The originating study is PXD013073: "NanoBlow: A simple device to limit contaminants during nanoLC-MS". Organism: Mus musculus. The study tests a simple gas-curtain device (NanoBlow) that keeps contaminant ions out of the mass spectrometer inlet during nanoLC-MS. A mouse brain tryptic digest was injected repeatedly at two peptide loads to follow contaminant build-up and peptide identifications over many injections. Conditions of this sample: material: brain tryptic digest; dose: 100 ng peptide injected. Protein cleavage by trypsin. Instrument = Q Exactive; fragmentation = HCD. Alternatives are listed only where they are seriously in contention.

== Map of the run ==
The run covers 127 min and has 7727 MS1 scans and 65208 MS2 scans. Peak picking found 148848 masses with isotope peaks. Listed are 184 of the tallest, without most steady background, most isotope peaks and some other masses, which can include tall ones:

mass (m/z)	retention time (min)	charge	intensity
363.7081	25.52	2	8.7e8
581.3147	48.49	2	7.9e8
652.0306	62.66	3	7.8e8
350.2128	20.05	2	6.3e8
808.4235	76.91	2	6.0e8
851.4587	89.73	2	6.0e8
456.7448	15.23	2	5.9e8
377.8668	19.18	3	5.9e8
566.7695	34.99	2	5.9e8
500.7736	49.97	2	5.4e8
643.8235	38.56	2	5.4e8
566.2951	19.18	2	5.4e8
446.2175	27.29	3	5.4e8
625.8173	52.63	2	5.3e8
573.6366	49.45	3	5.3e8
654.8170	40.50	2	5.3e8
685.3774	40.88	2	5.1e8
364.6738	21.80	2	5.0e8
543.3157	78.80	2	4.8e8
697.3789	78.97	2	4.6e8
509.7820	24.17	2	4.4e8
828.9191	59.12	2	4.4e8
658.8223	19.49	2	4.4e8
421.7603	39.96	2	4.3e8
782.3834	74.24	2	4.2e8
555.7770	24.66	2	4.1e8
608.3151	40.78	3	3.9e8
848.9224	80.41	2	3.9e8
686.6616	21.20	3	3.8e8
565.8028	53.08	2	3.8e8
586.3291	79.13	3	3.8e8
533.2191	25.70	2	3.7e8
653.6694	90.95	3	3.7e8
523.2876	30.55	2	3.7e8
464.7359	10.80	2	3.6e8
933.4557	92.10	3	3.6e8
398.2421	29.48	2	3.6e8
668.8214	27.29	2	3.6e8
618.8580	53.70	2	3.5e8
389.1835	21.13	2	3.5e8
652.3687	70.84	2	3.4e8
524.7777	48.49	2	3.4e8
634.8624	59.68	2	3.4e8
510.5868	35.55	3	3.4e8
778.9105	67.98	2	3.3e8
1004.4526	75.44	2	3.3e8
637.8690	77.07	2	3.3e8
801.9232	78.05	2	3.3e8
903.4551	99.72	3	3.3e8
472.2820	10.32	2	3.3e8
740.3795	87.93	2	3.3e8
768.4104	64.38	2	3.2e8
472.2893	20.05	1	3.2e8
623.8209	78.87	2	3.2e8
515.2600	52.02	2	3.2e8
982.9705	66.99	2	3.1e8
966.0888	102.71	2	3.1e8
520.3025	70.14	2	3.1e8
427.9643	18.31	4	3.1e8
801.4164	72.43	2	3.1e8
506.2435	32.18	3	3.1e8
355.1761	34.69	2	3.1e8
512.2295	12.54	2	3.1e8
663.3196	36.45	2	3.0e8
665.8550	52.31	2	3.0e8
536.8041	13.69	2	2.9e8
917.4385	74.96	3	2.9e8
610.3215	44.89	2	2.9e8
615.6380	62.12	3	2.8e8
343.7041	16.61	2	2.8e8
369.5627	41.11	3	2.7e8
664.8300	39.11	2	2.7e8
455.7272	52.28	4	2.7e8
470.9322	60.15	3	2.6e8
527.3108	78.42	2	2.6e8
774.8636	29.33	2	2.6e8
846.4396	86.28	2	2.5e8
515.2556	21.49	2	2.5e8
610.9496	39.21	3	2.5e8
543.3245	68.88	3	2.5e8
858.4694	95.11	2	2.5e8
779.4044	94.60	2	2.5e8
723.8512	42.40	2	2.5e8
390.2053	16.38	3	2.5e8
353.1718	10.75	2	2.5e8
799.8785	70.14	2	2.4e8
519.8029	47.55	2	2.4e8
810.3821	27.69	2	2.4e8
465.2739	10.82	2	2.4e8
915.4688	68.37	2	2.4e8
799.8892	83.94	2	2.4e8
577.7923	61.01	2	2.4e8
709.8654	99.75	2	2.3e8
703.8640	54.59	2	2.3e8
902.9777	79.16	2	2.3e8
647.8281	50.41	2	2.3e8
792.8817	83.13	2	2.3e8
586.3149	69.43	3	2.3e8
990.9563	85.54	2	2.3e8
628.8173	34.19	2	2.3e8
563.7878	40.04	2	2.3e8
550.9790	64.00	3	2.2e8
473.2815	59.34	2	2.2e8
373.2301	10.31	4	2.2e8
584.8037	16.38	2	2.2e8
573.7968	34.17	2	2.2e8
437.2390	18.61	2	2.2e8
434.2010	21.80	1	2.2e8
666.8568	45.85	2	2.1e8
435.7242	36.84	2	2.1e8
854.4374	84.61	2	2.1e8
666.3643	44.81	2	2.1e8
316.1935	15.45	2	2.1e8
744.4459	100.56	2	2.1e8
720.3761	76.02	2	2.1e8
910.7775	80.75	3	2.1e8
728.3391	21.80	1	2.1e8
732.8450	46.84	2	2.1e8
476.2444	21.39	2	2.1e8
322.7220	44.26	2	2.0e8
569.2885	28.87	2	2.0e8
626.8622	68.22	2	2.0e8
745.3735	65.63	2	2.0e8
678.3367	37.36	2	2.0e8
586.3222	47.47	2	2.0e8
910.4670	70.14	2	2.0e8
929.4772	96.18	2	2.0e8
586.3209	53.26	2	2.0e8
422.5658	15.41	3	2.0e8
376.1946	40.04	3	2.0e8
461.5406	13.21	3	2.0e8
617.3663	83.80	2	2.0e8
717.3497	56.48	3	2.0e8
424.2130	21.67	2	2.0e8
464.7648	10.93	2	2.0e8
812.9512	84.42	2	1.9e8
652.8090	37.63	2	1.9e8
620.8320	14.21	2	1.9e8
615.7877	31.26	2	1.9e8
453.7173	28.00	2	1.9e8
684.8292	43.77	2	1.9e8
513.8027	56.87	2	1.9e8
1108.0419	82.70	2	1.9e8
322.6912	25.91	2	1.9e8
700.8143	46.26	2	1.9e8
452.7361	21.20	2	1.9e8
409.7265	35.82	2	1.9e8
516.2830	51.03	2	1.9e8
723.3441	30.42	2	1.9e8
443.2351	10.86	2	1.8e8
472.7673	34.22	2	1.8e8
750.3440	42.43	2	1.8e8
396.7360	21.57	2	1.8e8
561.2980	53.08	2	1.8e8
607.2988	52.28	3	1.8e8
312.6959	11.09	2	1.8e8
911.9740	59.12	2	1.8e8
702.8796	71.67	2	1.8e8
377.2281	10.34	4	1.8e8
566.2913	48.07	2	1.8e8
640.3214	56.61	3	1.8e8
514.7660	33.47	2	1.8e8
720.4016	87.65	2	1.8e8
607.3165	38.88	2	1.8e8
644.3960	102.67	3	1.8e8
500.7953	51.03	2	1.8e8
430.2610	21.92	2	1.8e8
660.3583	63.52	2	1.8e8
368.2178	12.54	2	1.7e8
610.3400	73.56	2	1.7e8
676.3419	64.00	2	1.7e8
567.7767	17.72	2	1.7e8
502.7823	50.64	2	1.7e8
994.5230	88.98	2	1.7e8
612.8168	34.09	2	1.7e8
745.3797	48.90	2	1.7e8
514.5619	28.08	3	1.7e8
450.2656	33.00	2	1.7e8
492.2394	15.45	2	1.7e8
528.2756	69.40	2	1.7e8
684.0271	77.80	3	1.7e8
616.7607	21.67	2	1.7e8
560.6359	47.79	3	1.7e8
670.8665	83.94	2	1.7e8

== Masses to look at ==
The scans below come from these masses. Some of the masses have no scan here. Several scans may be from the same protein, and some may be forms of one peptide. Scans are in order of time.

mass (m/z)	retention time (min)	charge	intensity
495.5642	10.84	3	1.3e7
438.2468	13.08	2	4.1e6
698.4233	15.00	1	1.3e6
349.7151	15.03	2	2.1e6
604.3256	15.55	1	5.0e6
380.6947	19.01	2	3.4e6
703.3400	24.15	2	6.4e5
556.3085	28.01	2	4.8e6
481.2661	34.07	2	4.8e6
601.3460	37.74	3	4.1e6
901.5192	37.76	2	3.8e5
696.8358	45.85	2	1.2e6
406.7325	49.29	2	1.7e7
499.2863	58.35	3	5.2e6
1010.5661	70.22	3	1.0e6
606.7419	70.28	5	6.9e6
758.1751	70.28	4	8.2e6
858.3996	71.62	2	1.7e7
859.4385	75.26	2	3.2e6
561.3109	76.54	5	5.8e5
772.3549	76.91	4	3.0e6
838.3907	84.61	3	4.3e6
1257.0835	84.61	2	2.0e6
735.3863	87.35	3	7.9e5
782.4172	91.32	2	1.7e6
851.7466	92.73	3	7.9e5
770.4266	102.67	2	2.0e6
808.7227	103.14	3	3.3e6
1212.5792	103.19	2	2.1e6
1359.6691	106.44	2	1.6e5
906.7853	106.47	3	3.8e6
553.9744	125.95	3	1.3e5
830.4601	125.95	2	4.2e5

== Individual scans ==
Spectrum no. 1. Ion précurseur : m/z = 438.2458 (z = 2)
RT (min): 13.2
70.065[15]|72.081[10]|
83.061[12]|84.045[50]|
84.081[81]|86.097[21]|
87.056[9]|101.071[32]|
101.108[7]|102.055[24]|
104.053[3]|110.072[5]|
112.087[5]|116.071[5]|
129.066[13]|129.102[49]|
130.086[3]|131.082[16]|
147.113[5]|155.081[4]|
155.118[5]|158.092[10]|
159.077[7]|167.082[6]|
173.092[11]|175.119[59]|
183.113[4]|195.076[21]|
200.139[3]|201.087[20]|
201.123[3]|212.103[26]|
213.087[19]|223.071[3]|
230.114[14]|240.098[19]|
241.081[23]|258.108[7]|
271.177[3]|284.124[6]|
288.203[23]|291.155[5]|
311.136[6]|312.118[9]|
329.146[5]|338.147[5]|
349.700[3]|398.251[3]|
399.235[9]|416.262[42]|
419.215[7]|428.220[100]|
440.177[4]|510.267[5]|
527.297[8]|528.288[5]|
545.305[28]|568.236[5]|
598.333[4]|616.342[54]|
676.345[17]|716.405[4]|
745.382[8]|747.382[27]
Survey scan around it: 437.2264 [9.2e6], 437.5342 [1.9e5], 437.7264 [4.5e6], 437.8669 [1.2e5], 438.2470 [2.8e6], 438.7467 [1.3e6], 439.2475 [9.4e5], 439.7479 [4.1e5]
Call: KAEMLQR [60%]; else KAMELQR [15%]; else KAEMQLR [10%]
These differ by one swap of neighbours.
From: Protein bassoon (Bsn, O88737), if the peptide is right
Fragment annotation (first sequence): 175.119 is y1 +R | 416.262 is y3 +LQ | 676.345 is y5 +EM | 747.382 is y6 +A | 200.139 is b2 +KA | 158.092 is y1-NH3 | 398.251 is y3-H2O | 399.235 is y3-NH3 | 183.113 is b2-NH3 | 101.108 is a1 | 84.045 is E-H2O immonium | 84.081 is K-NH3 immonium | 86.097 is L/I immonium | 101.071 is Q immonium | 102.055 is E immonium | 104.053 is M immonium | 112.087 is R-NH3 immonium

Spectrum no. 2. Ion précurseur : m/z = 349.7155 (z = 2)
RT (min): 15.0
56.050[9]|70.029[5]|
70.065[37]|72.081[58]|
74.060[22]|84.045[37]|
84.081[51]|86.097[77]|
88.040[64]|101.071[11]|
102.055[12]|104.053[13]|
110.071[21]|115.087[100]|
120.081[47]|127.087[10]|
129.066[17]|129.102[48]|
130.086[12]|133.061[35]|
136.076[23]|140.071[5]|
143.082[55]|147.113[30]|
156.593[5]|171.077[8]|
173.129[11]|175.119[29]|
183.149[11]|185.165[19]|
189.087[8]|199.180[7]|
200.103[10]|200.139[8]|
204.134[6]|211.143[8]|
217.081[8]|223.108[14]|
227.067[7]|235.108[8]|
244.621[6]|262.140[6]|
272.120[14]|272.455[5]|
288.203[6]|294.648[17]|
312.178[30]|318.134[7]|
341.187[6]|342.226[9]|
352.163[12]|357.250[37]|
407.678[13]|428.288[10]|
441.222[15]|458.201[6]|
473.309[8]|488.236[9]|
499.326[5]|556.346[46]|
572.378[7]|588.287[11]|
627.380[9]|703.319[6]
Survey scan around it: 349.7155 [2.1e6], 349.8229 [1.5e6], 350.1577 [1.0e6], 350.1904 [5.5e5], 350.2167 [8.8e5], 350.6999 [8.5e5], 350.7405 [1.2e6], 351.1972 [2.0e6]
Call: AAGAAPLK [99%]
From: Protein bassoon (Bsn, O88737)
Fragment annotation: 147.113 is y1 +K | 357.250 is y3 +PL | 428.288 is y4 +A | 499.326 is y5 +A | 556.346 is y6 +G | 627.380 is y7 +A | 143.082 is b2 +AA | 200.103 is b3 +G | 129.102 is y1-H2O | 130.086 is y1-NH3 | 115.087 is a2 | 70.065 is P immonium | 84.081 is K-NH3 immonium | 86.097 is L/I immonium

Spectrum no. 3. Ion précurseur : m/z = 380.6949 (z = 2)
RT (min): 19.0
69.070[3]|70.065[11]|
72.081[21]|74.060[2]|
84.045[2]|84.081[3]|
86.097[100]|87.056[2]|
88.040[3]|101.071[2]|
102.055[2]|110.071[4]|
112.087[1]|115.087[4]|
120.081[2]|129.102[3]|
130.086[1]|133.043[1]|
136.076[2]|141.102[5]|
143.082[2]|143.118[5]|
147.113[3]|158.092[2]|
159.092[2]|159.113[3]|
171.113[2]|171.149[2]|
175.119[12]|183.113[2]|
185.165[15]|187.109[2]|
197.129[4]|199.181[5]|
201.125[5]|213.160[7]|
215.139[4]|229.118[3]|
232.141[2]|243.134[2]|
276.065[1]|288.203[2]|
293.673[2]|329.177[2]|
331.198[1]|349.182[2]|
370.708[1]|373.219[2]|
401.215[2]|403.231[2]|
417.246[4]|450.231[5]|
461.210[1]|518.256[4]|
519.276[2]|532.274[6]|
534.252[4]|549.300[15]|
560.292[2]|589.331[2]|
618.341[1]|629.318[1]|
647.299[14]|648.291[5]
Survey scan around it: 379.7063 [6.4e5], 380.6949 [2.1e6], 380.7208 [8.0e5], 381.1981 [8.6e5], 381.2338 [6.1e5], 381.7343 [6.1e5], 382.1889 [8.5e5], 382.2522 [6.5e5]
Call: LDSNPSK [65%]; else something unlisted [35%]
From: PR domain zinc finger protein 1 (Prdm1, Q60636), if the peptide is right
Fragment annotation: 147.113 is y1 +K | 331.198 is y3 +PS | 532.274 is y5 +SN | 647.299 is y6 +D | 229.118 is b2 +LD | 129.102 is y1-H2O | 130.086 is y1-NH3 | 201.125 is a2 | 70.065 is P immonium | 84.081 is K-NH3 immonium | 86.097 is L/I immonium | 87.056 is N immonium | 88.040 is D immonium

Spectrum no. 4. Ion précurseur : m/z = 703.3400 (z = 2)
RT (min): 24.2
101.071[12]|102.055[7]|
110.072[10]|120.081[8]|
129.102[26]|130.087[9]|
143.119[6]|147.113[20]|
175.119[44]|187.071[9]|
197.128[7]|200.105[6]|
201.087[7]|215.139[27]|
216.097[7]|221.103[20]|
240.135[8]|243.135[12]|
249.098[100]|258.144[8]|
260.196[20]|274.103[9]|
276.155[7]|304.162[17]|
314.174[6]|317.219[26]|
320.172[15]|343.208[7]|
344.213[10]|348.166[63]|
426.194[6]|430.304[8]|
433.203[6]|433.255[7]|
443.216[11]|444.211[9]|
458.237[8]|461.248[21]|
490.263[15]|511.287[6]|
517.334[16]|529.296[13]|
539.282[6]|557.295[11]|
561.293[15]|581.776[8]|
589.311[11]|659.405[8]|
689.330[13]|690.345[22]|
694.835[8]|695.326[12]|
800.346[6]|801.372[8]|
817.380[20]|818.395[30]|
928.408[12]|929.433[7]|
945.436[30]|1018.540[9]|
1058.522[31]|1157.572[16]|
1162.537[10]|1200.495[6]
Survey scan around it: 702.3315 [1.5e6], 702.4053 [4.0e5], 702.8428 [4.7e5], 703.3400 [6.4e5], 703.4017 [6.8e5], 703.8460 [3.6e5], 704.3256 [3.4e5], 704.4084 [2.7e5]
Call: [Gln->pyro-Glu]-QHVLQQQQEER [90%]
From: Protein bassoon (Bsn, O88737)
Fragment annotation: 175.119 is y1 +R | 304.162 is y2 +E | 433.203 is y3 +E | 689.330 is y5 +QQ | 817.380 is y6 +Q | 945.436 is y7 +Q | 1058.522 is y8 +L | 249.098 is b2 +[Gln->pyro-Glu]-QH | 348.166 is b3 +V | 461.248 is b4 +L | 589.311 is b5 +Q | 800.346 is y6-NH3 | 928.408 is y7-NH3 | 221.103 is a2 | 320.172 is a3 | 433.255 is a4 | 694.835 is precursor-NH3^2 | 101.071 is Q immonium | 102.055 is E immonium | 110.072 is H immonium

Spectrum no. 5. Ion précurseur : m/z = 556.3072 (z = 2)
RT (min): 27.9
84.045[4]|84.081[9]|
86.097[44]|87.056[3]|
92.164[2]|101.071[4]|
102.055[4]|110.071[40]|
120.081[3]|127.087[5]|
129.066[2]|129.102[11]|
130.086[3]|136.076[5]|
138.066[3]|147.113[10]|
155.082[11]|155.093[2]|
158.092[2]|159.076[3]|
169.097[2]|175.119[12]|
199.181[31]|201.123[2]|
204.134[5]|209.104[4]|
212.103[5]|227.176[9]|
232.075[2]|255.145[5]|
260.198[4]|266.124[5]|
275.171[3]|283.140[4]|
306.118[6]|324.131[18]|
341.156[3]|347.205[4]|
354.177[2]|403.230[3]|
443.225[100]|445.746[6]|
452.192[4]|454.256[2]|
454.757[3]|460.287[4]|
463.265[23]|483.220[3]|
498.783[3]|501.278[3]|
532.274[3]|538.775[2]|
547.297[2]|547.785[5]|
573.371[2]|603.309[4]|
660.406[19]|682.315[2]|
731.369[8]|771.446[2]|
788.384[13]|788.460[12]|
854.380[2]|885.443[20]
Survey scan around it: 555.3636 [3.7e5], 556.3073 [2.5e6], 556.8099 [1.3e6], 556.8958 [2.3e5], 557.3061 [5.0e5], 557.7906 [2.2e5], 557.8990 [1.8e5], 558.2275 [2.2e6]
Call: ILPGGAAEQAGK [99%]
From: Protein bassoon (Bsn, O88737)
Fragment annotation: 147.113 is y1 +K | 204.134 is y2 +G | 275.171 is y3 +A | 403.230 is y4 +Q | 532.274 is y5 +E | 603.309 is y6 +A | 731.369 is y8 +GA | 788.384 is y9 +G | 885.443 is y10 +P | 443.225 is y10^2 | 227.176 is b2 +IL | 129.102 is y1-H2O | 130.086 is y1-NH3 | 199.181 is a2 | 127.087 is PG-CO internal | 129.066 is GA internal | 155.082 is PG internal | 212.103 is PGG internal | 283.140 is PGGA internal | 354.177 is PGGAA internal | 483.220 is PGGAAE internal | 84.045 is E-H2O immonium | 84.081 is K-NH3 immonium | 86.097 is L/I immonium | 101.071 is Q immonium | 102.055 is E immonium

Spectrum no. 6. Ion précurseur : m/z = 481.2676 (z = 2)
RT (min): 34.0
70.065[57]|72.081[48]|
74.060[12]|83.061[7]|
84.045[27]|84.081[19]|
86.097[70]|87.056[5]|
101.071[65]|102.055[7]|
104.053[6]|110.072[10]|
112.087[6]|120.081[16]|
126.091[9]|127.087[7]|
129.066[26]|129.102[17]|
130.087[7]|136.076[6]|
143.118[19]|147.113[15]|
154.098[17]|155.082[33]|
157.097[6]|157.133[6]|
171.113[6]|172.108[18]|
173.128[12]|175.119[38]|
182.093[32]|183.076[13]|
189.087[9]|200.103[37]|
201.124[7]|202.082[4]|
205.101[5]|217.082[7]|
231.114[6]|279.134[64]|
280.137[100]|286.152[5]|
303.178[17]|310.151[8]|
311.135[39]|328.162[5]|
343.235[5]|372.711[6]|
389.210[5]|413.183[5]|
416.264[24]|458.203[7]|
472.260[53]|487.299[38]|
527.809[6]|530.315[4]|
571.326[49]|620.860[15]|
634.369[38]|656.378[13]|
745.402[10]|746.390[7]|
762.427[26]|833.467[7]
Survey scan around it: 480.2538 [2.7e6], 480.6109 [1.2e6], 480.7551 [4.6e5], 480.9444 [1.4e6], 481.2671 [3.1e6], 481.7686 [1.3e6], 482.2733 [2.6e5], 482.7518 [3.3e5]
Call: QAQFALQR [99%]
From: Protein bassoon (Bsn, O88737)
Fragment annotation: 175.119 is y1 +R | 303.178 is y2 +Q | 416.264 is y3 +L | 487.299 is y4 +A | 634.369 is y5 +F | 762.427 is y6 +Q | 833.467 is y7 +A | 200.103 is b2 +QA | 328.162 is b3 +Q | 286.152 is y2-NH3 | 745.402 is y6-NH3 | 182.093 is b2-H2O | 183.076 is b2-NH3 | 310.151 is b3-H2O | 311.135 is b3-NH3 | 458.203 is b4-NH3 | 101.071 is a1 | 172.108 is a2 | 472.260 is precursor-H2O^2 | 84.045 is Q-NH3 immonium | 86.097 is L/I immonium | 112.087 is R-NH3 immonium | 120.081 is F immonium

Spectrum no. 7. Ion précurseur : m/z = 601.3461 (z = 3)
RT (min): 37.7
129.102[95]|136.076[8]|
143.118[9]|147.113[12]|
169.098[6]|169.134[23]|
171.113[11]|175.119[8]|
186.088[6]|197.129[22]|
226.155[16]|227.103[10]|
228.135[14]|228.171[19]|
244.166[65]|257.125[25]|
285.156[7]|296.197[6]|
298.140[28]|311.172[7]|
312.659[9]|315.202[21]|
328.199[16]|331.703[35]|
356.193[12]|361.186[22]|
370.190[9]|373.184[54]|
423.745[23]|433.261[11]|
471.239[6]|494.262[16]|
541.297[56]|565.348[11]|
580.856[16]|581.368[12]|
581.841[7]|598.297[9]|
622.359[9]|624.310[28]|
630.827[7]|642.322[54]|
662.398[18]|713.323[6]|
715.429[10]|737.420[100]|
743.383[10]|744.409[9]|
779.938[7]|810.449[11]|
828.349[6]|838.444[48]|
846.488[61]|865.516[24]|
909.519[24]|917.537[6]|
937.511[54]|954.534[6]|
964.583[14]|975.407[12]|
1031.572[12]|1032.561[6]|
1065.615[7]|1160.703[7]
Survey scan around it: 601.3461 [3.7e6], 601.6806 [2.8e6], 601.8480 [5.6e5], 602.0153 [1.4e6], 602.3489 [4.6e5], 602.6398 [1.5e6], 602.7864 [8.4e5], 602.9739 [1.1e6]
Call: RTDPATPVVKPVPEAPK [99%]
From: Protein bassoon (Bsn, O88737)
Fragment annotation: 147.113 is y1 +K | 244.166 is y2 +P | 315.202 is y3 +A | 541.297 is y5 +PE | 737.420 is y7 +PV | 865.516 is y8 +K | 433.261 is y8^2 | 964.583 is y9 +V | 1160.703 is y11 +PV | 580.856 is y11^2 | 715.429 is y14^2 +PAT | 373.184 is b3 +RTD | 642.322 is b6 +PAT | 370.190 is b7^2 +P | 838.444 is b8 +V | 937.511 is b9 +V | 1065.615 is b10 +K | 744.409 is b14^2 | 779.938 is b15^2 +A | 129.102 is y1-H2O | 226.155 is y2-H2O | 622.359 is y6-H2O | 624.310 is b6-H2O | 312.659 is b6-H2O^2 | 361.186 is b7-H2O^2 | 810.449 is a8 | 909.519 is a9 | 169.098 is PA internal | 169.134 is PV-CO internal | 197.129 is PV internal | 227.103 is PE internal | 228.171 is VK internal | 296.197 is PVV internal | 298.140 is PEA internal | 494.262 is PVPEA internal

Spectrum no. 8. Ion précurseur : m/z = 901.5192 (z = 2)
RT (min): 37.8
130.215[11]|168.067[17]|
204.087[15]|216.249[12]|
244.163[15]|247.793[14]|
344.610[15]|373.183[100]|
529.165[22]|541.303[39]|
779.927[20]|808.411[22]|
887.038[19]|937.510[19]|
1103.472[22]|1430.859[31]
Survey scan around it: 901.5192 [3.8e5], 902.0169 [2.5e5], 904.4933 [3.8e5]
The same neutral mass as scan 7, in a different charge state and at about the same time. Shared peaks include that scan's b3, b9, b15^2, y2 and y5.
Call: RTDPATPVVKPVPEAPK [90%]
From: Protein bassoon (Bsn, O88737)
Fragment annotation: 244.163 is y2 +PK | 541.303 is y5 +PEA | 373.183 is b3 +RTD | 937.510 is b9 | 779.927 is b15^2

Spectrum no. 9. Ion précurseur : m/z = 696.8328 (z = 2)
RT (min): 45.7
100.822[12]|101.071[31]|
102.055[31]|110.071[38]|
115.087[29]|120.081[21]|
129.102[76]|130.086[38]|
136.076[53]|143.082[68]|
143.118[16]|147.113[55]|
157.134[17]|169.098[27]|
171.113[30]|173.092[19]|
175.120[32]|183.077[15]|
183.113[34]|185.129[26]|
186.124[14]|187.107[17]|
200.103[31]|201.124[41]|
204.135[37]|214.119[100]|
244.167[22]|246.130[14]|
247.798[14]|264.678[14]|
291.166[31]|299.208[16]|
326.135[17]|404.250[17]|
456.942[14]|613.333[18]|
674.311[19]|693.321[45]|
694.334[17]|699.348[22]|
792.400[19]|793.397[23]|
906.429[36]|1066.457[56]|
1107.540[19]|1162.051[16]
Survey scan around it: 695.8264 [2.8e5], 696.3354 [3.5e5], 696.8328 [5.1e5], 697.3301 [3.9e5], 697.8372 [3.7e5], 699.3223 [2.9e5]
Call: AAALC[Carbamidomethyl]NVC[Carbamidomethyl]ELSGK [99%]
From: Trafficking protein particle complex subunit 11 (Trappc11, B2RXC1)
Fragment annotation: 147.113 is y1 +K | 204.135 is y2 +G | 291.166 is y3 +S | 404.250 is y4 +L | 693.321 is y6 +C[Carbamidomethyl]E | 792.400 is y7 +V | 906.429 is y8 +N | 1066.457 is y9 +C[Carbamidomethyl] | 143.082 is b2 +AA | 214.119 is b3 +A | 129.102 is y1-H2O | 130.086 is y1-NH3 | 187.107 is y2-NH3 | 115.087 is a2 | 186.124 is a3 | 157.134 is AL-CO internal | 183.113 is LS-H2O internal | 185.129 is AL internal | 201.124 is LS internal | 102.055 is E immonium

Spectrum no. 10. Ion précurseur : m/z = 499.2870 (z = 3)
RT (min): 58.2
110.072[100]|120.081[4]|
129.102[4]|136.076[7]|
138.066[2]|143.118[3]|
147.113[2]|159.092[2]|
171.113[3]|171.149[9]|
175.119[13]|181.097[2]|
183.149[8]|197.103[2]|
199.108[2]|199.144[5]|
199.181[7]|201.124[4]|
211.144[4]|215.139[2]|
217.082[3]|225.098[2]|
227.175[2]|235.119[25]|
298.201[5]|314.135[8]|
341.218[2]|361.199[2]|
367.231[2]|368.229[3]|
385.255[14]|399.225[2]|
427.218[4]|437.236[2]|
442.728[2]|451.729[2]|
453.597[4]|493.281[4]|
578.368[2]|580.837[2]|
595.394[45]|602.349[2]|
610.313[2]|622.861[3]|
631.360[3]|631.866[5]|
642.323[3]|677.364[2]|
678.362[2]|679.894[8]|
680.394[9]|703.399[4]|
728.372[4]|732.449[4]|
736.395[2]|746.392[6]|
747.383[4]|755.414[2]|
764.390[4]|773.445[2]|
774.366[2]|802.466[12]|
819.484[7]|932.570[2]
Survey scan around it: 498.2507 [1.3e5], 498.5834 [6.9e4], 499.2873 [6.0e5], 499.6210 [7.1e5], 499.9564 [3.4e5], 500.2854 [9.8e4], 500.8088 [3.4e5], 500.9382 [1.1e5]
Call: HPTDLLSHPLPLR [99%]
From: Protein bassoon (Bsn, O88737)
Fragment annotation: 175.119 is y1 +R | 385.255 is y3 +PL | 595.394 is y5 +PL | 298.201 is y5^2 | 732.449 is y6 +H | 819.484 is y7 +S | 932.570 is y8 +L | 580.837 is y10^2 +DL | 631.360 is y11^2 +T | 679.894 is y12^2 +P | 453.597 is y12^3 | 235.119 is b2 +HP | 677.364 is b6 | 764.390 is b7 +S | 368.229 is y3-NH3 | 578.368 is y5-NH3 | 802.466 is y7-NH3 | 622.861 is y11-NH3^2 | 746.392 is b7-H2O | 736.395 is a7 | 493.281 is precursor-H2O^3 | 171.113 is PT-CO internal | 181.097 is PT-H2O internal | 183.149 is PL-CO internal | 197.103 is SH-CO internal | 199.108 is PT internal | 199.181 is LL-CO internal | 201.124 is LS internal | 211.144 is PL internal | 217.082 is TD internal | 225.098 is SH internal | 227.175 is LL internal | 314.135 is PTD internal | 427.218 is PTDL internal | 110.072 is H immonium | 631.866 is y11^2 M+1 | 680.394 is y12^2 M+1

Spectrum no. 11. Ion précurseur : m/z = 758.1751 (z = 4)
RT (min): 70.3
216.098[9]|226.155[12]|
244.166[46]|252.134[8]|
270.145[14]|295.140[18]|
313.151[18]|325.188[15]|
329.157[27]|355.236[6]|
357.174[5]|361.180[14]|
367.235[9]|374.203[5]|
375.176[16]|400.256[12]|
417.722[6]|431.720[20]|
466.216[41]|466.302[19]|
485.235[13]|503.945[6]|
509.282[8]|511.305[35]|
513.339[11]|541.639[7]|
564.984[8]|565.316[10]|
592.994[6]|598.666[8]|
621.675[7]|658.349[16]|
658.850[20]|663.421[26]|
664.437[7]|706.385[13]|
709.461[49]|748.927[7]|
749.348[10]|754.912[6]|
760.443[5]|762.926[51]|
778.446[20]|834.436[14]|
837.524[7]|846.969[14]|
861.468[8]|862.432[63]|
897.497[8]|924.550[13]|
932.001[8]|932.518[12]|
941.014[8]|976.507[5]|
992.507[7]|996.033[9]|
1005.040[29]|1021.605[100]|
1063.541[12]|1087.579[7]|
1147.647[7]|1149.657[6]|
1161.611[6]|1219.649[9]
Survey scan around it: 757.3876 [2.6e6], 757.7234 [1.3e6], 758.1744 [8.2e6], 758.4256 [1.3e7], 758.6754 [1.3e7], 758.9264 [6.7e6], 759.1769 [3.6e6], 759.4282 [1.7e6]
Call: RGDHPWIPKPVQIPATSQPSQPVLGVPK [99%]
From: Microtubule-associated protein 6 (Map6, Q7TSJ2)
Fragment annotation: 244.166 is y2 +PK | 400.256 is y4 +GV | 513.339 is y5 +L | 709.461 is y7 +PV | 355.236 is y7^2 | 837.524 is y8 +Q | 924.550 is y9 +S | 1021.605 is y10 +P | 511.305 is y10^2 | 1149.657 is y11 +Q | 329.157 is b3 +RGD | 466.216 is b4 +H | 749.348 is b6 +PW | 375.176 is b6^2 | 862.432 is b7 +I | 431.720 is b7^2 | 1087.579 is b9 +PK | 706.385 is b12^2 +PVQ | 762.926 is b13^2 +I | 846.969 is b15^2 +PA | 564.984 is b15^3 | 897.497 is b16^2 +T | 598.666 is b16^3 | 941.014 is b17^2 +S | 1005.040 is b18^2 +Q | 226.155 is y2-H2O | 932.001 is b17-H2O^2 | 996.033 is b18-H2O^2 | 834.436 is a7 | 216.098 is SQ internal | 252.134 is PAT-H2O internal | 270.145 is PAT internal | 295.140 is SQP-H2O internal | 313.151 is SQP internal | 325.188 is PVQ internal | 357.174 is PATS internal | 367.235 is PVLG internal | 466.302 is PVLGV internal | 485.235 is PATSQ internal | 663.421 is PKPVQI internal | 565.316 is b15^3 M+1

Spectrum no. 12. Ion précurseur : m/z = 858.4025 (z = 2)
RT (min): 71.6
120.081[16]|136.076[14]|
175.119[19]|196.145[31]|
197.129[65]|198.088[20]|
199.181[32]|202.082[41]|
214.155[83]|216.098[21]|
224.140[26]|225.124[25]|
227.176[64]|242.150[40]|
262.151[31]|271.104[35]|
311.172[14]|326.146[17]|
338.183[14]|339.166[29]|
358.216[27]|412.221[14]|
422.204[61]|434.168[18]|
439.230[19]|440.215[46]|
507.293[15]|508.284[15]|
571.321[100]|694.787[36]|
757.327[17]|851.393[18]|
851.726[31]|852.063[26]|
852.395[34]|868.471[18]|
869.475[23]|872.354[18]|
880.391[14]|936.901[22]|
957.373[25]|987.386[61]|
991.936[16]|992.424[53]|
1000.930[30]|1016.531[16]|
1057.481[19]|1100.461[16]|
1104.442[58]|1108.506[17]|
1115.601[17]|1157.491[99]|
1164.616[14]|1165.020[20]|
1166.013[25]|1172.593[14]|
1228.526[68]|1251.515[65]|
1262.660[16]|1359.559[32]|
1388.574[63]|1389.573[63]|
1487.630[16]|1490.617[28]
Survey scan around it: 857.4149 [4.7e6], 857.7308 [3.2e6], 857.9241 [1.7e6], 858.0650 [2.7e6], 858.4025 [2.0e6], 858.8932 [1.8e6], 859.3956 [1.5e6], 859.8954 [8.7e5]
Call: LLMMAGIDNC[Carbamidomethyl]YTSAR [45%]; else something unlisted [55%]
From: a variant or close relative of Small ribosomal subunit protein uS5 (Rps2, P25444), if the peptide is right
Fragment annotation: 175.119 is y1 +R | 757.327 is y6 | 227.176 is b2 +LL | 358.216 is b3 +M | 199.181 is a2 | 136.076 is Y immonium
Apparently also in the isolation window: QLNTIQNAEAVHFFC[Carbamidomethyl]NYEESR/3 at m/z 857.40, with 242.150 is b2 | 262.151 is y2 | 957.373 is y7 | 1104.442 is y8 | 1251.515 is y9 | 1388.574 is y10 | 1487.630 is y11

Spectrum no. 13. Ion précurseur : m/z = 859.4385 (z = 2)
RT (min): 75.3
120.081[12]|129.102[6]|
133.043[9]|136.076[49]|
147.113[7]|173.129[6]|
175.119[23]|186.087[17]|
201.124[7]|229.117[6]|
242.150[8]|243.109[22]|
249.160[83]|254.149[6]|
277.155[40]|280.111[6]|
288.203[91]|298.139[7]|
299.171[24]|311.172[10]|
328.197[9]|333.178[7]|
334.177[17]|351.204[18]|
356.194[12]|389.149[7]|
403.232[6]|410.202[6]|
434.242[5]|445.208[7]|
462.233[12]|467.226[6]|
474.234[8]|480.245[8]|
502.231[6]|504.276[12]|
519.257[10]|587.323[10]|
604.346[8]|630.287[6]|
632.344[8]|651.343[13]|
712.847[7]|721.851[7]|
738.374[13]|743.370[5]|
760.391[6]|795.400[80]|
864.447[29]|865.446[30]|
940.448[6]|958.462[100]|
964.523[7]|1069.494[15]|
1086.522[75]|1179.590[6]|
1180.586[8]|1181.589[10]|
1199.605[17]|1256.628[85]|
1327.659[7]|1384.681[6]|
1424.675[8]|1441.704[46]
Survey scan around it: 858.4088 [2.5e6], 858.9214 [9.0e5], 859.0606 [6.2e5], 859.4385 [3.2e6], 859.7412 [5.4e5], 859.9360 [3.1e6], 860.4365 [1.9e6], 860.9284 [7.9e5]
Call: YLGQGLQYGSFTDLR [99%]
From: Protein bassoon (Bsn, O88737)
Fragment annotation: 175.119 is y1 +R | 288.203 is y2 +L | 403.232 is y3 +D | 504.276 is y4 +T | 651.343 is y5 +F | 738.374 is y6 +S | 795.400 is y7 +G | 958.462 is y8 +Y | 1086.522 is y9 +Q | 1199.605 is y10 +L | 1256.628 is y11 +G | 1384.681 is y12 +Q | 1441.704 is y13 +G | 277.155 is b2 +YL | 334.177 is b3 +G | 462.233 is b4 +Q | 519.257 is b5 +G | 632.344 is b6 +L | 760.391 is b7 +Q | 940.448 is y8-H2O | 1069.494 is y9-NH3 | 1181.589 is y10-H2O | 1424.675 is y13-NH3 | 712.847 is y13-NH3^2 | 445.208 is b4-NH3 | 502.231 is b5-NH3 | 743.370 is b7-NH3 | 249.160 is a2 | 434.242 is a4 | 604.346 is a6 | 186.087 is GQ internal | 201.124 is DL-CO internal | 229.117 is DL internal | 242.150 is LQ internal | 243.109 is GQG internal | 299.171 is LGQ internal | 356.194 is LGQG internal | 120.081 is F immonium | 136.076 is Y immonium

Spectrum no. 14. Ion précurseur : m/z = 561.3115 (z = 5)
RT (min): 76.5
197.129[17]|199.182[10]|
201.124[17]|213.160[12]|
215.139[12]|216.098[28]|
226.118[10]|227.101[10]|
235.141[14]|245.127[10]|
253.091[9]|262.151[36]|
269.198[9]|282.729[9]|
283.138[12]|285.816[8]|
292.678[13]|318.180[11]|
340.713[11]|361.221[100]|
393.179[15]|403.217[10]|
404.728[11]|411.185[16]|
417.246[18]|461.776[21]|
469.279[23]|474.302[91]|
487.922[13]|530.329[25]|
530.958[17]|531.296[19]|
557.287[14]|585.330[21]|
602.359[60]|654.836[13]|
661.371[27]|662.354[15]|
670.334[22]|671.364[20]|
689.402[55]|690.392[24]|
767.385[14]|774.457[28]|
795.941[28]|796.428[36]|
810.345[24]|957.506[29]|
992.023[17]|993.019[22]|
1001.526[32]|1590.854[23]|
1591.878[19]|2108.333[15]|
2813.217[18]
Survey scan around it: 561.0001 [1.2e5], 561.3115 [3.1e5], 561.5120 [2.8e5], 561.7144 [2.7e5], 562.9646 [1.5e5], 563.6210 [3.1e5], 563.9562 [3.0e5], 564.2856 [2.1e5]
Call: KKPDPLEIGYQAHLPPESLSQLVSR [90%]
From: Protein bassoon (Bsn, O88737)
Fragment annotation: 262.151 is y2 +SR | 361.221 is y3 +V | 474.302 is y4 +L | 602.359 is y5 +Q | 689.402 is y6 +S | 469.279 is b4 | 235.141 is b4^2 | 404.728 is b7^2 +PLE | 1590.854 is b14 | 795.941 is b14^2 | 530.958 is b14^3 | 957.506 is b17^2 +PPE | 245.127 is y2-NH3 | 585.330 is y5-NH3 | 292.678 is y5-H2O^2 | 1001.526 is y9-NH3 | 662.354 is b12-NH3^2 | 992.023 is b18-H2O^2 | 201.124 is SL internal | 213.160 is LV internal | 216.098 is SQ internal | 227.101 is PE internal | 411.185 is PPES internal | 531.296 is b14^3 M+1

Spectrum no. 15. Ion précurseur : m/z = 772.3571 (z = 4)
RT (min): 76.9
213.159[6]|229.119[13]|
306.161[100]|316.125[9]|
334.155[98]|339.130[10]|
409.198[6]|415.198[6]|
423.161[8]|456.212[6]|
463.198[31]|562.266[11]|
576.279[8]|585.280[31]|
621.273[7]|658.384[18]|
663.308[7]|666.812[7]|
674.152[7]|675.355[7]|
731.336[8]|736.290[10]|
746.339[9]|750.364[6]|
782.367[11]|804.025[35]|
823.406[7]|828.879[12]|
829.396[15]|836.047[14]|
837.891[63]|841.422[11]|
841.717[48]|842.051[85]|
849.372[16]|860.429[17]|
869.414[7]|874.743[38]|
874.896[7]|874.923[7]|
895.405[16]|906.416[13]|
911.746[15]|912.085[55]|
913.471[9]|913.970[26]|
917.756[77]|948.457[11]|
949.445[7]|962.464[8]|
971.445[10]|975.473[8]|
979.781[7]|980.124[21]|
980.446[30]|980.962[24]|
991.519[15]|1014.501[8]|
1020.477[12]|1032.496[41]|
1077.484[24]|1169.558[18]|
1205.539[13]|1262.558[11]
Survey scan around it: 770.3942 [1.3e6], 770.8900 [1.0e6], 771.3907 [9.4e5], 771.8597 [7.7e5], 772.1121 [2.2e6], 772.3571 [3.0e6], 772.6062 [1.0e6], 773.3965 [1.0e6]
Call: FWEVIGEEHGIDC[Carbamidomethyl]AGSYC[Carbamidomethyl]GTSALQLER picked at isotope +2 [55%]; else something unlisted [45%]
From: Tubulin beta-1 chain (Tubb1, A2AQ07), if the peptide is right
Fragment annotation: 658.384 is y5 | 1205.539 is y22^2 | 804.025 is y22^3 | 841.717 is y23^3 +I | 874.743 is y24^3 +V | 917.756 is y25^3 +E | 979.781 is y26^3 +W | 334.155 is b2 +FW | 463.198 is b3 +E | 562.266 is b4 +V | 675.355 is b5 +I | 306.161 is a2 | 415.198 is WEV internal | 842.051 is y23^3 M+1

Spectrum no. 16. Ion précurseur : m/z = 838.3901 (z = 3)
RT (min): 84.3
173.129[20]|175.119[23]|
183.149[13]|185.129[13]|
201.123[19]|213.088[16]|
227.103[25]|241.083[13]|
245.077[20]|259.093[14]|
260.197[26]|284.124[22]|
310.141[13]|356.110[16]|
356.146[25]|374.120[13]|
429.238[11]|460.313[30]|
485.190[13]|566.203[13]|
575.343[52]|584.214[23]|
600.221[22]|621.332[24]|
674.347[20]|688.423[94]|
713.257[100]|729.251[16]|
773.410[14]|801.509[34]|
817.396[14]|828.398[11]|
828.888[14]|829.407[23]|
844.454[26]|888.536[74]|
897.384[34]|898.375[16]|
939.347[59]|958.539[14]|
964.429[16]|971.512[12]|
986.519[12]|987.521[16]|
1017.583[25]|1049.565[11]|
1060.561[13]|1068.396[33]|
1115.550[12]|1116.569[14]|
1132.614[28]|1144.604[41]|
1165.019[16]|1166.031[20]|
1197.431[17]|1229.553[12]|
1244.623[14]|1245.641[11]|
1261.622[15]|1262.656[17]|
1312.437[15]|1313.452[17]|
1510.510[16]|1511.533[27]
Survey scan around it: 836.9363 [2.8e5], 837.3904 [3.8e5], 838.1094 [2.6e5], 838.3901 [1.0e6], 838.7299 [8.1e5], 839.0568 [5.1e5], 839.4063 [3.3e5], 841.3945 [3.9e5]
Call: AIPPGC[Carbamidomethyl]GDEPEEEDESILDTVIK [90%]
From: Complexin-1 (Cplx1, P63040)
Fragment annotation: 260.197 is y2 +IK | 460.313 is y4 +TV | 575.343 is y5 +D | 688.423 is y6 +L | 801.509 is y7 +I | 888.536 is y8 +S | 1017.583 is y9 +E | 1132.614 is y10 +D | 1165.019 is y21^2 | 185.129 is b2 +AI | 897.384 is b9 | 1244.623 is y11-NH3 | 356.110 is EED-H2O internal | 356.146 is EPE internal | 374.120 is EED internal | 429.238 is SILD internal | 485.190 is EPEE internal | 584.214 is PPGC[Carbamidomethyl]GD internal

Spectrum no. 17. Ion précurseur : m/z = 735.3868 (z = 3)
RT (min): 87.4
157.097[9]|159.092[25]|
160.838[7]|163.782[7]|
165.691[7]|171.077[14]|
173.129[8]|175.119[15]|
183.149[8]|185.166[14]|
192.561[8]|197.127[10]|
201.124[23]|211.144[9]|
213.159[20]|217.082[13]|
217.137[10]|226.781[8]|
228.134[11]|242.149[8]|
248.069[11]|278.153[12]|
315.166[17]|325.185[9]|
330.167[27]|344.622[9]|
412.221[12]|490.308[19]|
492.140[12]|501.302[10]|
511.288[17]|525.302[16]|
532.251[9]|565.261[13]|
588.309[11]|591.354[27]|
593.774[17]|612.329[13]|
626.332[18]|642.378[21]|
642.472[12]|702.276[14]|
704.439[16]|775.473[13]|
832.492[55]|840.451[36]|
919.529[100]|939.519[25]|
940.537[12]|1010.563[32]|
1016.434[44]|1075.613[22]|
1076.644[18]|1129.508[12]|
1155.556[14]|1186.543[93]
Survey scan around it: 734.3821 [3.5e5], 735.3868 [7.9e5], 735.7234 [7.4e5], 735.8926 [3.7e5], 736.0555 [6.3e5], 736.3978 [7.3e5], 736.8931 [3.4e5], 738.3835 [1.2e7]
Call: KGEPISC[Carbamidomethyl]EDLGVSGALTVLMK [99%]
From: C-1-tetrahydrofolate synthase, cytoplasmic (Mthfd1, Q922D8)
Fragment annotation: 278.153 is y2 +MK | 490.308 is y4 +VL | 591.354 is y5 +T | 704.439 is y6 +L | 775.473 is y7 +A | 832.492 is y8 +G | 919.529 is y9 +S | 1075.613 is y11 +GV | 315.166 is b3 +KGE | 412.221 is b4 +P | 525.302 is b5 +I | 612.329 is b6 +S | 1016.434 is b9 +C[Carbamidomethyl]ED | 1129.508 is b10 +L | 565.261 is b10^2 | 1186.543 is b11 +G | 593.774 is b11^2 | 157.097 is GV internal | 173.129 is IS-CO internal | 183.149 is PI-CO internal | 185.166 is VL-CO internal | 201.124 is IS internal | 211.144 is PI internal | 213.159 is VL internal | 242.149 is GAL internal | 248.069 is SC[Carbamidomethyl] internal | 492.140 is SC[Carbamidomethyl]ED internal | 702.276 is PISC[Carbamidomethyl]ED internal

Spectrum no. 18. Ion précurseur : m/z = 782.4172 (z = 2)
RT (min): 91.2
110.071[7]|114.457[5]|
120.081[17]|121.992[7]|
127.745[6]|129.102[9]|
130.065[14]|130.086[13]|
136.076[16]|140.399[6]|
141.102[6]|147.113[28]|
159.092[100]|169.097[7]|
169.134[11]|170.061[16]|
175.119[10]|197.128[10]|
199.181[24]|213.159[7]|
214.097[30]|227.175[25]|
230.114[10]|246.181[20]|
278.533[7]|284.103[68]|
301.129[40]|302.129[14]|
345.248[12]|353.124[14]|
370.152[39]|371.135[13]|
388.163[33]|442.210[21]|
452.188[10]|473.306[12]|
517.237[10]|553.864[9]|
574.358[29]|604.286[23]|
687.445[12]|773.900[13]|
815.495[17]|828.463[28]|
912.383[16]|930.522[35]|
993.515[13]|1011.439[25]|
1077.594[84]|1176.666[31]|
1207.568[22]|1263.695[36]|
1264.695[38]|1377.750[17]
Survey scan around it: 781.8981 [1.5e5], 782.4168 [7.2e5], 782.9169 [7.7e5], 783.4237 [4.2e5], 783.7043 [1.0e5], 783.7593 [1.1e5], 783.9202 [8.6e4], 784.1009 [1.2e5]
Call: WNSVFDQLTQVVK [99%]
From: Dual specificity mitogen-activated protein kinase kinase 4 (Map2k4, P47809)
Fragment annotation: 147.113 is y1 +K | 246.181 is y2 +V | 345.248 is y3 +V | 473.306 is y4 +Q | 574.358 is y5 +T | 687.445 is y6 +L | 815.495 is y7 +Q | 930.522 is y8 +D | 1077.594 is y9 +F | 1176.666 is y10 +V | 1263.695 is y11 +S | 1377.750 is y12 +N | 301.129 is b2 +WN | 388.163 is b3 +S | 129.102 is y1-H2O | 130.086 is y1-NH3 | 284.103 is b2-NH3 | 370.152 is b3-H2O | 371.135 is b3-NH3 | 773.900 is precursor-NH3^2 | 230.114 is TQ internal | 120.081 is F immonium | 159.092 is W immonium | 1264.695 is y11 M+1

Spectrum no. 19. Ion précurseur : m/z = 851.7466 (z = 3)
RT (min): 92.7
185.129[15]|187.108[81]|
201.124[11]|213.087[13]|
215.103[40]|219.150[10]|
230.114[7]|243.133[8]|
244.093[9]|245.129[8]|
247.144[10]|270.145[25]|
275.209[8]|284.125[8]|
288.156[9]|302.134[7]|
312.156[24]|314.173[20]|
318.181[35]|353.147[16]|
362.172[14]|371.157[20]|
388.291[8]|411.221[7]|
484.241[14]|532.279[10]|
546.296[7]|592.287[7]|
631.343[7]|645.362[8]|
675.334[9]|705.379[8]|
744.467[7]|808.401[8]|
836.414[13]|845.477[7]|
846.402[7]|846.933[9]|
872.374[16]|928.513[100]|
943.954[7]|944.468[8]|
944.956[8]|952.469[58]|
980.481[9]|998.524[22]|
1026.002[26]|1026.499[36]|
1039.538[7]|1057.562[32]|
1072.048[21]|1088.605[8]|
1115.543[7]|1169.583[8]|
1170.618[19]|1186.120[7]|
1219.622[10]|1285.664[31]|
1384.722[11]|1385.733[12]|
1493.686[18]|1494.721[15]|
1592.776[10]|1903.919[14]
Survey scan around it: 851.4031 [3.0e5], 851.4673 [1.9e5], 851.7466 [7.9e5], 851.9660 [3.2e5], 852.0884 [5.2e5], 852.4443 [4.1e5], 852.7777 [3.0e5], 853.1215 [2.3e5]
Call: DVSSLFPDVVNC[Carbamidomethyl]MQTDNLELKK picked at isotope +1 [85%]; else something unlisted [15%]
From: AP-2 complex subunit beta (Ap2b1, Q9DBG3)
Fragment annotation: 275.209 is y2 +KK | 388.291 is y3 +L | 744.467 is y6 +NLE | 1088.605 is y9 +QTD | 1219.622 is y10 +M | 1493.686 is y12 +NC[Carbamidomethyl] | 1592.776 is y13 +V | 1903.919 is y16 +PDV | 952.469 is y16^2 | 1026.002 is y17^2 +F | 1169.583 is y20^2 +SSL | 215.103 is b2 +DV | 302.134 is b3 +S | 943.954 is y16-NH3^2 | 284.125 is b3-H2O | 371.157 is b4-H2O | 484.241 is b5-H2O | 187.108 is a2 | 270.145 is SSL-H2O internal | 288.156 is SSL internal | 312.156 is PDV internal | 314.173 is DVV internal | 411.221 is PDVV internal | 1026.499 is y17^2 M+1

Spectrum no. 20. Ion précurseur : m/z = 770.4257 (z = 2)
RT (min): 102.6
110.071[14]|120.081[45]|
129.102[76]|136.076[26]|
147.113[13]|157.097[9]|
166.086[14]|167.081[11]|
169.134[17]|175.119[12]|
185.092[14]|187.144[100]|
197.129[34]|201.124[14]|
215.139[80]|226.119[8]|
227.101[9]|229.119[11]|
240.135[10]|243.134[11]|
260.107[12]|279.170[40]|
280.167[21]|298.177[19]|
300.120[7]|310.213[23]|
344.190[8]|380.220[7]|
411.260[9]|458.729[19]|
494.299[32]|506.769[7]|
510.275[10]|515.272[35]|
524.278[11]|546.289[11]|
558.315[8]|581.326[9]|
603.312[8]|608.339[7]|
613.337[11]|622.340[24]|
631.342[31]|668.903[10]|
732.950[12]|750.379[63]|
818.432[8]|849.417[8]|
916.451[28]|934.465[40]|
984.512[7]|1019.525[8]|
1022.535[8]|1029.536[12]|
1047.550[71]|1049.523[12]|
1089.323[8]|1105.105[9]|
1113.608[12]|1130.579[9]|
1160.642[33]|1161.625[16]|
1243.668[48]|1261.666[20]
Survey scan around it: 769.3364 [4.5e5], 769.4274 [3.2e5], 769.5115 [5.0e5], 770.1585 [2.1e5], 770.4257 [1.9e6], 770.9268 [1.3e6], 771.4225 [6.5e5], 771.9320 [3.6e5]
Call: KSQTTGFPSLITIF [99%]
From: Protein phosphatase 3 catalytic subunit alpha (Ppp3ca, P63328) (or a close relative)
Fragment annotation: 166.086 is y1 +F | 279.170 is y2 +I | 380.220 is y3 +T | 344.190 is b3 +KSQ | 546.289 is b5 +TT | 603.312 is b6 +G | 750.379 is b7 +F | 934.465 is b9 +PS | 1047.550 is b10 +L | 524.278 is b10^2 | 1160.642 is b11 +I | 1261.666 is b12 +T | 631.342 is b12^2 | 916.451 is b9-H2O | 458.729 is b9-H2O^2 | 1029.536 is b10-H2O | 515.272 is b10-H2O^2 | 1243.668 is b12-H2O | 622.340 is b12-H2O^2 | 157.097 is PS-CO internal | 167.081 is PS-H2O internal | 185.092 is PS internal | 187.144 is IT-CO internal | 197.129 is IT-H2O internal | 201.124 is SL internal | 215.139 is IT internal | 280.167 is PSL-H2O internal | 298.177 is PSL internal | 411.260 is PSLI internal | 120.081 is F immonium

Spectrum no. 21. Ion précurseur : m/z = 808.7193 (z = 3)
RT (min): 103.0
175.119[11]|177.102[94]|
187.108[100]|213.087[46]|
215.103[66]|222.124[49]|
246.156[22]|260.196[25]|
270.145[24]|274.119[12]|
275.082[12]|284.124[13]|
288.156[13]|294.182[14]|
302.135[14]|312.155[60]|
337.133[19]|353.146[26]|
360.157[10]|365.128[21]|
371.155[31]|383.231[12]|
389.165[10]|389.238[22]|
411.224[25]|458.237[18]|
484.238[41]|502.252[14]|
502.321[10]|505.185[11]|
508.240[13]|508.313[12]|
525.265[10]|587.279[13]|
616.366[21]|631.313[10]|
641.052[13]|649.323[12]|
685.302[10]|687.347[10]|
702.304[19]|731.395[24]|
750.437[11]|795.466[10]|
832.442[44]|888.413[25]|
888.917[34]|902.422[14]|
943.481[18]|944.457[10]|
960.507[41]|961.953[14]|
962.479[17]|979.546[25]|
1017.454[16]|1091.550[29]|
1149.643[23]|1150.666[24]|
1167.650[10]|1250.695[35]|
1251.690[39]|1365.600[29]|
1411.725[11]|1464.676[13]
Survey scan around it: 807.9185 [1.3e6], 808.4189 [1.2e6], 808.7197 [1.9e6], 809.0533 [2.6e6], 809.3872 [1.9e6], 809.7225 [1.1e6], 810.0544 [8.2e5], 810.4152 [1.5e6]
Call: DVSSLFPDVVNC[Carbamidomethyl]MQTDNLELK [99%]
From: AP-2 complex subunit beta (Ap2b1, Q9DBG3)
Fragment annotation: 260.196 is y2 +LK | 389.238 is y3 +E | 502.321 is y4 +L | 616.366 is y5 +N | 731.395 is y6 +D | 832.442 is y7 +T | 960.507 is y8 +Q | 1091.550 is y9 +M | 1365.600 is y11 +NC[Carbamidomethyl] | 888.413 is y15^2 | 961.953 is y16^2 +F | 215.103 is b2 +DV | 302.135 is b3 +S | 389.165 is b4 +S | 502.252 is b5 +L | 649.323 is b6 +F | 1464.676 is b13 | 943.481 is y8-NH3 | 284.124 is b3-H2O | 371.155 is b4-H2O | 484.238 is b5-H2O | 631.313 is b6-H2O | 187.108 is a2 | 213.087 is PD internal | 270.145 is SSL-H2O internal | 275.082 is NC[Carbamidomethyl] internal | 288.156 is SSL internal | 312.155 is PDV internal | 360.157 is FPD internal | 411.224 is PDVV internal | 525.265 is PDVVN internal | 685.302 is PDVVNC[Carbamidomethyl] internal | 888.917 is y15^2 M+1

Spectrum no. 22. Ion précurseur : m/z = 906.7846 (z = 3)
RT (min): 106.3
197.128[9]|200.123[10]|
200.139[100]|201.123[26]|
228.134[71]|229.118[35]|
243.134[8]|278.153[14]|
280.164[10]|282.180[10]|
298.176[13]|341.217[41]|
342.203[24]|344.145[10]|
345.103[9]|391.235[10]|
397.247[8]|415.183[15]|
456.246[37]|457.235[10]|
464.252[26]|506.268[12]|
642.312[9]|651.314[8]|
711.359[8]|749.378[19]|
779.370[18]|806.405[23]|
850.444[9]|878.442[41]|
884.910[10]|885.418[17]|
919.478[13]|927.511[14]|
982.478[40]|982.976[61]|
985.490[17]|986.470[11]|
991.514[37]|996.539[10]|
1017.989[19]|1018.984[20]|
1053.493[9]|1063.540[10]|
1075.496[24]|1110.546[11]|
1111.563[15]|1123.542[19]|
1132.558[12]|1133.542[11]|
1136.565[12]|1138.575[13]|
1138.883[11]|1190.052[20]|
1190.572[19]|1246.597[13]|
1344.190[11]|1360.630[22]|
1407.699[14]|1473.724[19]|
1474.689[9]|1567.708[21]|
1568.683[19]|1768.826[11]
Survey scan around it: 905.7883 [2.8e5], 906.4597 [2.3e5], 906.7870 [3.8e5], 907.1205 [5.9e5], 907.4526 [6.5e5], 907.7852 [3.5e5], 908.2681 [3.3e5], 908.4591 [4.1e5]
Call: NLLDIDAPVTVC[Carbamidomethyl]GDIHGQFFDLMK [99%]
From: Protein phosphatase 3 catalytic subunit alpha (Ppp3ca, P63328)
Fragment annotation: 278.153 is y2 +MK | 391.235 is y3 +L | 506.268 is y4 +D | 985.490 is y8 | 1407.699 is y12 | 1567.708 is y13 +C[Carbamidomethyl] | 982.478 is y17^2 | 1017.989 is y18^2 +A | 1075.496 is y19^2 +D | 228.134 is b2 +NL | 341.217 is b3 +L | 456.246 is b4 +D | 1123.542 is y20-NH3^2 | 200.139 is a2 | 280.164 is PVT-H2O internal | 298.176 is PVT internal | 342.203 is LLD internal | 344.145 is DID internal | 397.247 is PVTV internal | 415.183 is DIDA internal | 982.976 is y17^2 M+1

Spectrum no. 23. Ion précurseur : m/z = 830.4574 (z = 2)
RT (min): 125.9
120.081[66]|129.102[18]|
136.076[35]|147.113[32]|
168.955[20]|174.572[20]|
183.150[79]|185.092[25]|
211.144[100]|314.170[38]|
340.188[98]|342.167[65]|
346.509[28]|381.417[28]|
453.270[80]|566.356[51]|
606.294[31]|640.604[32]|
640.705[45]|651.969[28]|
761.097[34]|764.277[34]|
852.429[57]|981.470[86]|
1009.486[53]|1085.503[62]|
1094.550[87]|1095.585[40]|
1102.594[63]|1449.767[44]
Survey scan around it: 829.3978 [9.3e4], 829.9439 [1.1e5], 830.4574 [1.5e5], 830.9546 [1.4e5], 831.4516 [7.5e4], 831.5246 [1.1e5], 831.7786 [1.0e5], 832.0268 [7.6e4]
Call: LPLEILEFVQEAMK [98%]
From: 1-phosphatidylinositol 4,5-bisphosphate phosphodiesterase beta-1 (Plcb1, Q9Z1B3)
Fragment annotation: 147.113 is y1 +K | 606.294 is y5 | 852.429 is y7 +FV | 981.470 is y8 +E | 1094.550 is y9 +L | 1449.767 is y12 +LEI | 211.144 is b2 +LP | 453.270 is b4 +LE | 566.356 is b5 +I | 129.102 is y1-H2O | 183.150 is a2 | 340.188 is PLE internal | 120.081 is F immonium

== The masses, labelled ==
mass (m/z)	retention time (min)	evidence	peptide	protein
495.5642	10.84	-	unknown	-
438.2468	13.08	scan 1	KAEMLQR (uncertain)	Bsn, if the peptide is right
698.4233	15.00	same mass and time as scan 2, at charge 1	AAGAAPLK	Bsn
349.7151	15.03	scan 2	AAGAAPLK	Bsn
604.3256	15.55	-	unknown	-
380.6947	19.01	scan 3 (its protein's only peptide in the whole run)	LDSNPSK (uncertain)	Prdm1, if the peptide is right (rests on one peptide)
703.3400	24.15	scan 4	[Gln->pyro-Glu]-QHVLQQQQEER	Bsn
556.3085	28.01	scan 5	ILPGGAAEQAGK	Bsn
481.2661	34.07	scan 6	QAQFALQR	Bsn
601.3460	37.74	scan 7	RTDPATPVVKPVPEAPK	Bsn
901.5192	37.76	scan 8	RTDPATPVVKPVPEAPK	Bsn
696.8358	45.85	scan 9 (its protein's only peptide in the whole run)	AAALC[Carbamidomethyl]NVC[Carbamidomethyl]ELSGK	Trappc11 (rests on one peptide)
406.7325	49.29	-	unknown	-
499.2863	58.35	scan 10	HPTDLLSHPLPLR	Bsn
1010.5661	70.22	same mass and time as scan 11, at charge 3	RGDHPWIPKPVQIPATSQPSQPVLGVPK	Map6
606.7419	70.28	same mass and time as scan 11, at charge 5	RGDHPWIPKPVQIPATSQPSQPVLGVPK	Map6
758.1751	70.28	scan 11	RGDHPWIPKPVQIPATSQPSQPVLGVPK	Map6
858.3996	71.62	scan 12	LLMMAGIDNC[Carbamidomethyl]YTSAR (only a guess)	a variant or close relative of Rps2, if the peptide is right
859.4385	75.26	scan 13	YLGQGLQYGSFTDLR	Bsn
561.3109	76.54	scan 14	KKPDPLEIGYQAHLPPESLSQLVSR	Bsn
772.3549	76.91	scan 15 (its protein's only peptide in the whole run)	FWEVIGEEHGIDC[Carbamidomethyl]AGSYC[Carbamidomethyl]GTSALQLER picked at isotope +2 (uncertain)	Tubb1, if the peptide is right (rests on one peptide)
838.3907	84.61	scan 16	AIPPGC[Carbamidomethyl]GDEPEEEDESILDTVIK	Cplx1
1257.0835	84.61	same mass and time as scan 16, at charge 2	AIPPGC[Carbamidomethyl]GDEPEEEDESILDTVIK	Cplx1
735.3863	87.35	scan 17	KGEPISC[Carbamidomethyl]EDLGVSGALTVLMK	Mthfd1
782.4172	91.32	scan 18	WNSVFDQLTQVVK	Map2k4
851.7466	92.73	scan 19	DVSSLFPDVVNC[Carbamidomethyl]MQTDNLELKK picked at isotope +1	Ap2b1
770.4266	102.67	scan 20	KSQTTGFPSLITIF	Ppp3ca (or a close relative)
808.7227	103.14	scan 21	DVSSLFPDVVNC[Carbamidomethyl]MQTDNLELK	Ap2b1
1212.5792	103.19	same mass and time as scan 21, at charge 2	DVSSLFPDVVNC[Carbamidomethyl]MQTDNLELK	Ap2b1
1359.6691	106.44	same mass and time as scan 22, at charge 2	NLLDIDAPVTVC[Carbamidomethyl]GDIHGQFFDLMK	Ppp3ca
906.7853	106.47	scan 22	NLLDIDAPVTVC[Carbamidomethyl]GDIHGQFFDLMK	Ppp3ca
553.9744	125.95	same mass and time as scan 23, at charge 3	LPLEILEFVQEAMK	Plcb1
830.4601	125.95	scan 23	LPLEILEFVQEAMK	Plcb1

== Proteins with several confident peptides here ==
- Scans 2, 4, 5, 6, 7, 8, 10, 13 and 14: 8 peptides of Protein bassoon (Bsn, O88737). These scans cover residues 546-553, 654-670, 2037-2064, 2432-2450, 2770-2794 and 3915-3926 of its 3942 residues. Scan 1 may belong here too.
- Scans 19 and 21: 2 peptides of AP-2 complex subunit beta (Ap2b1, Q9DBG3). These scans cover residues 46-67 of its 937 residues.
- Scans 20 and 22: 2 peptides of Protein phosphatase 3 catalytic subunit alpha (Ppp3ca, P63328). These scans cover residues 77-100 and 293-306 of its 521 residues. 1 of the peptides could also come from a close relative.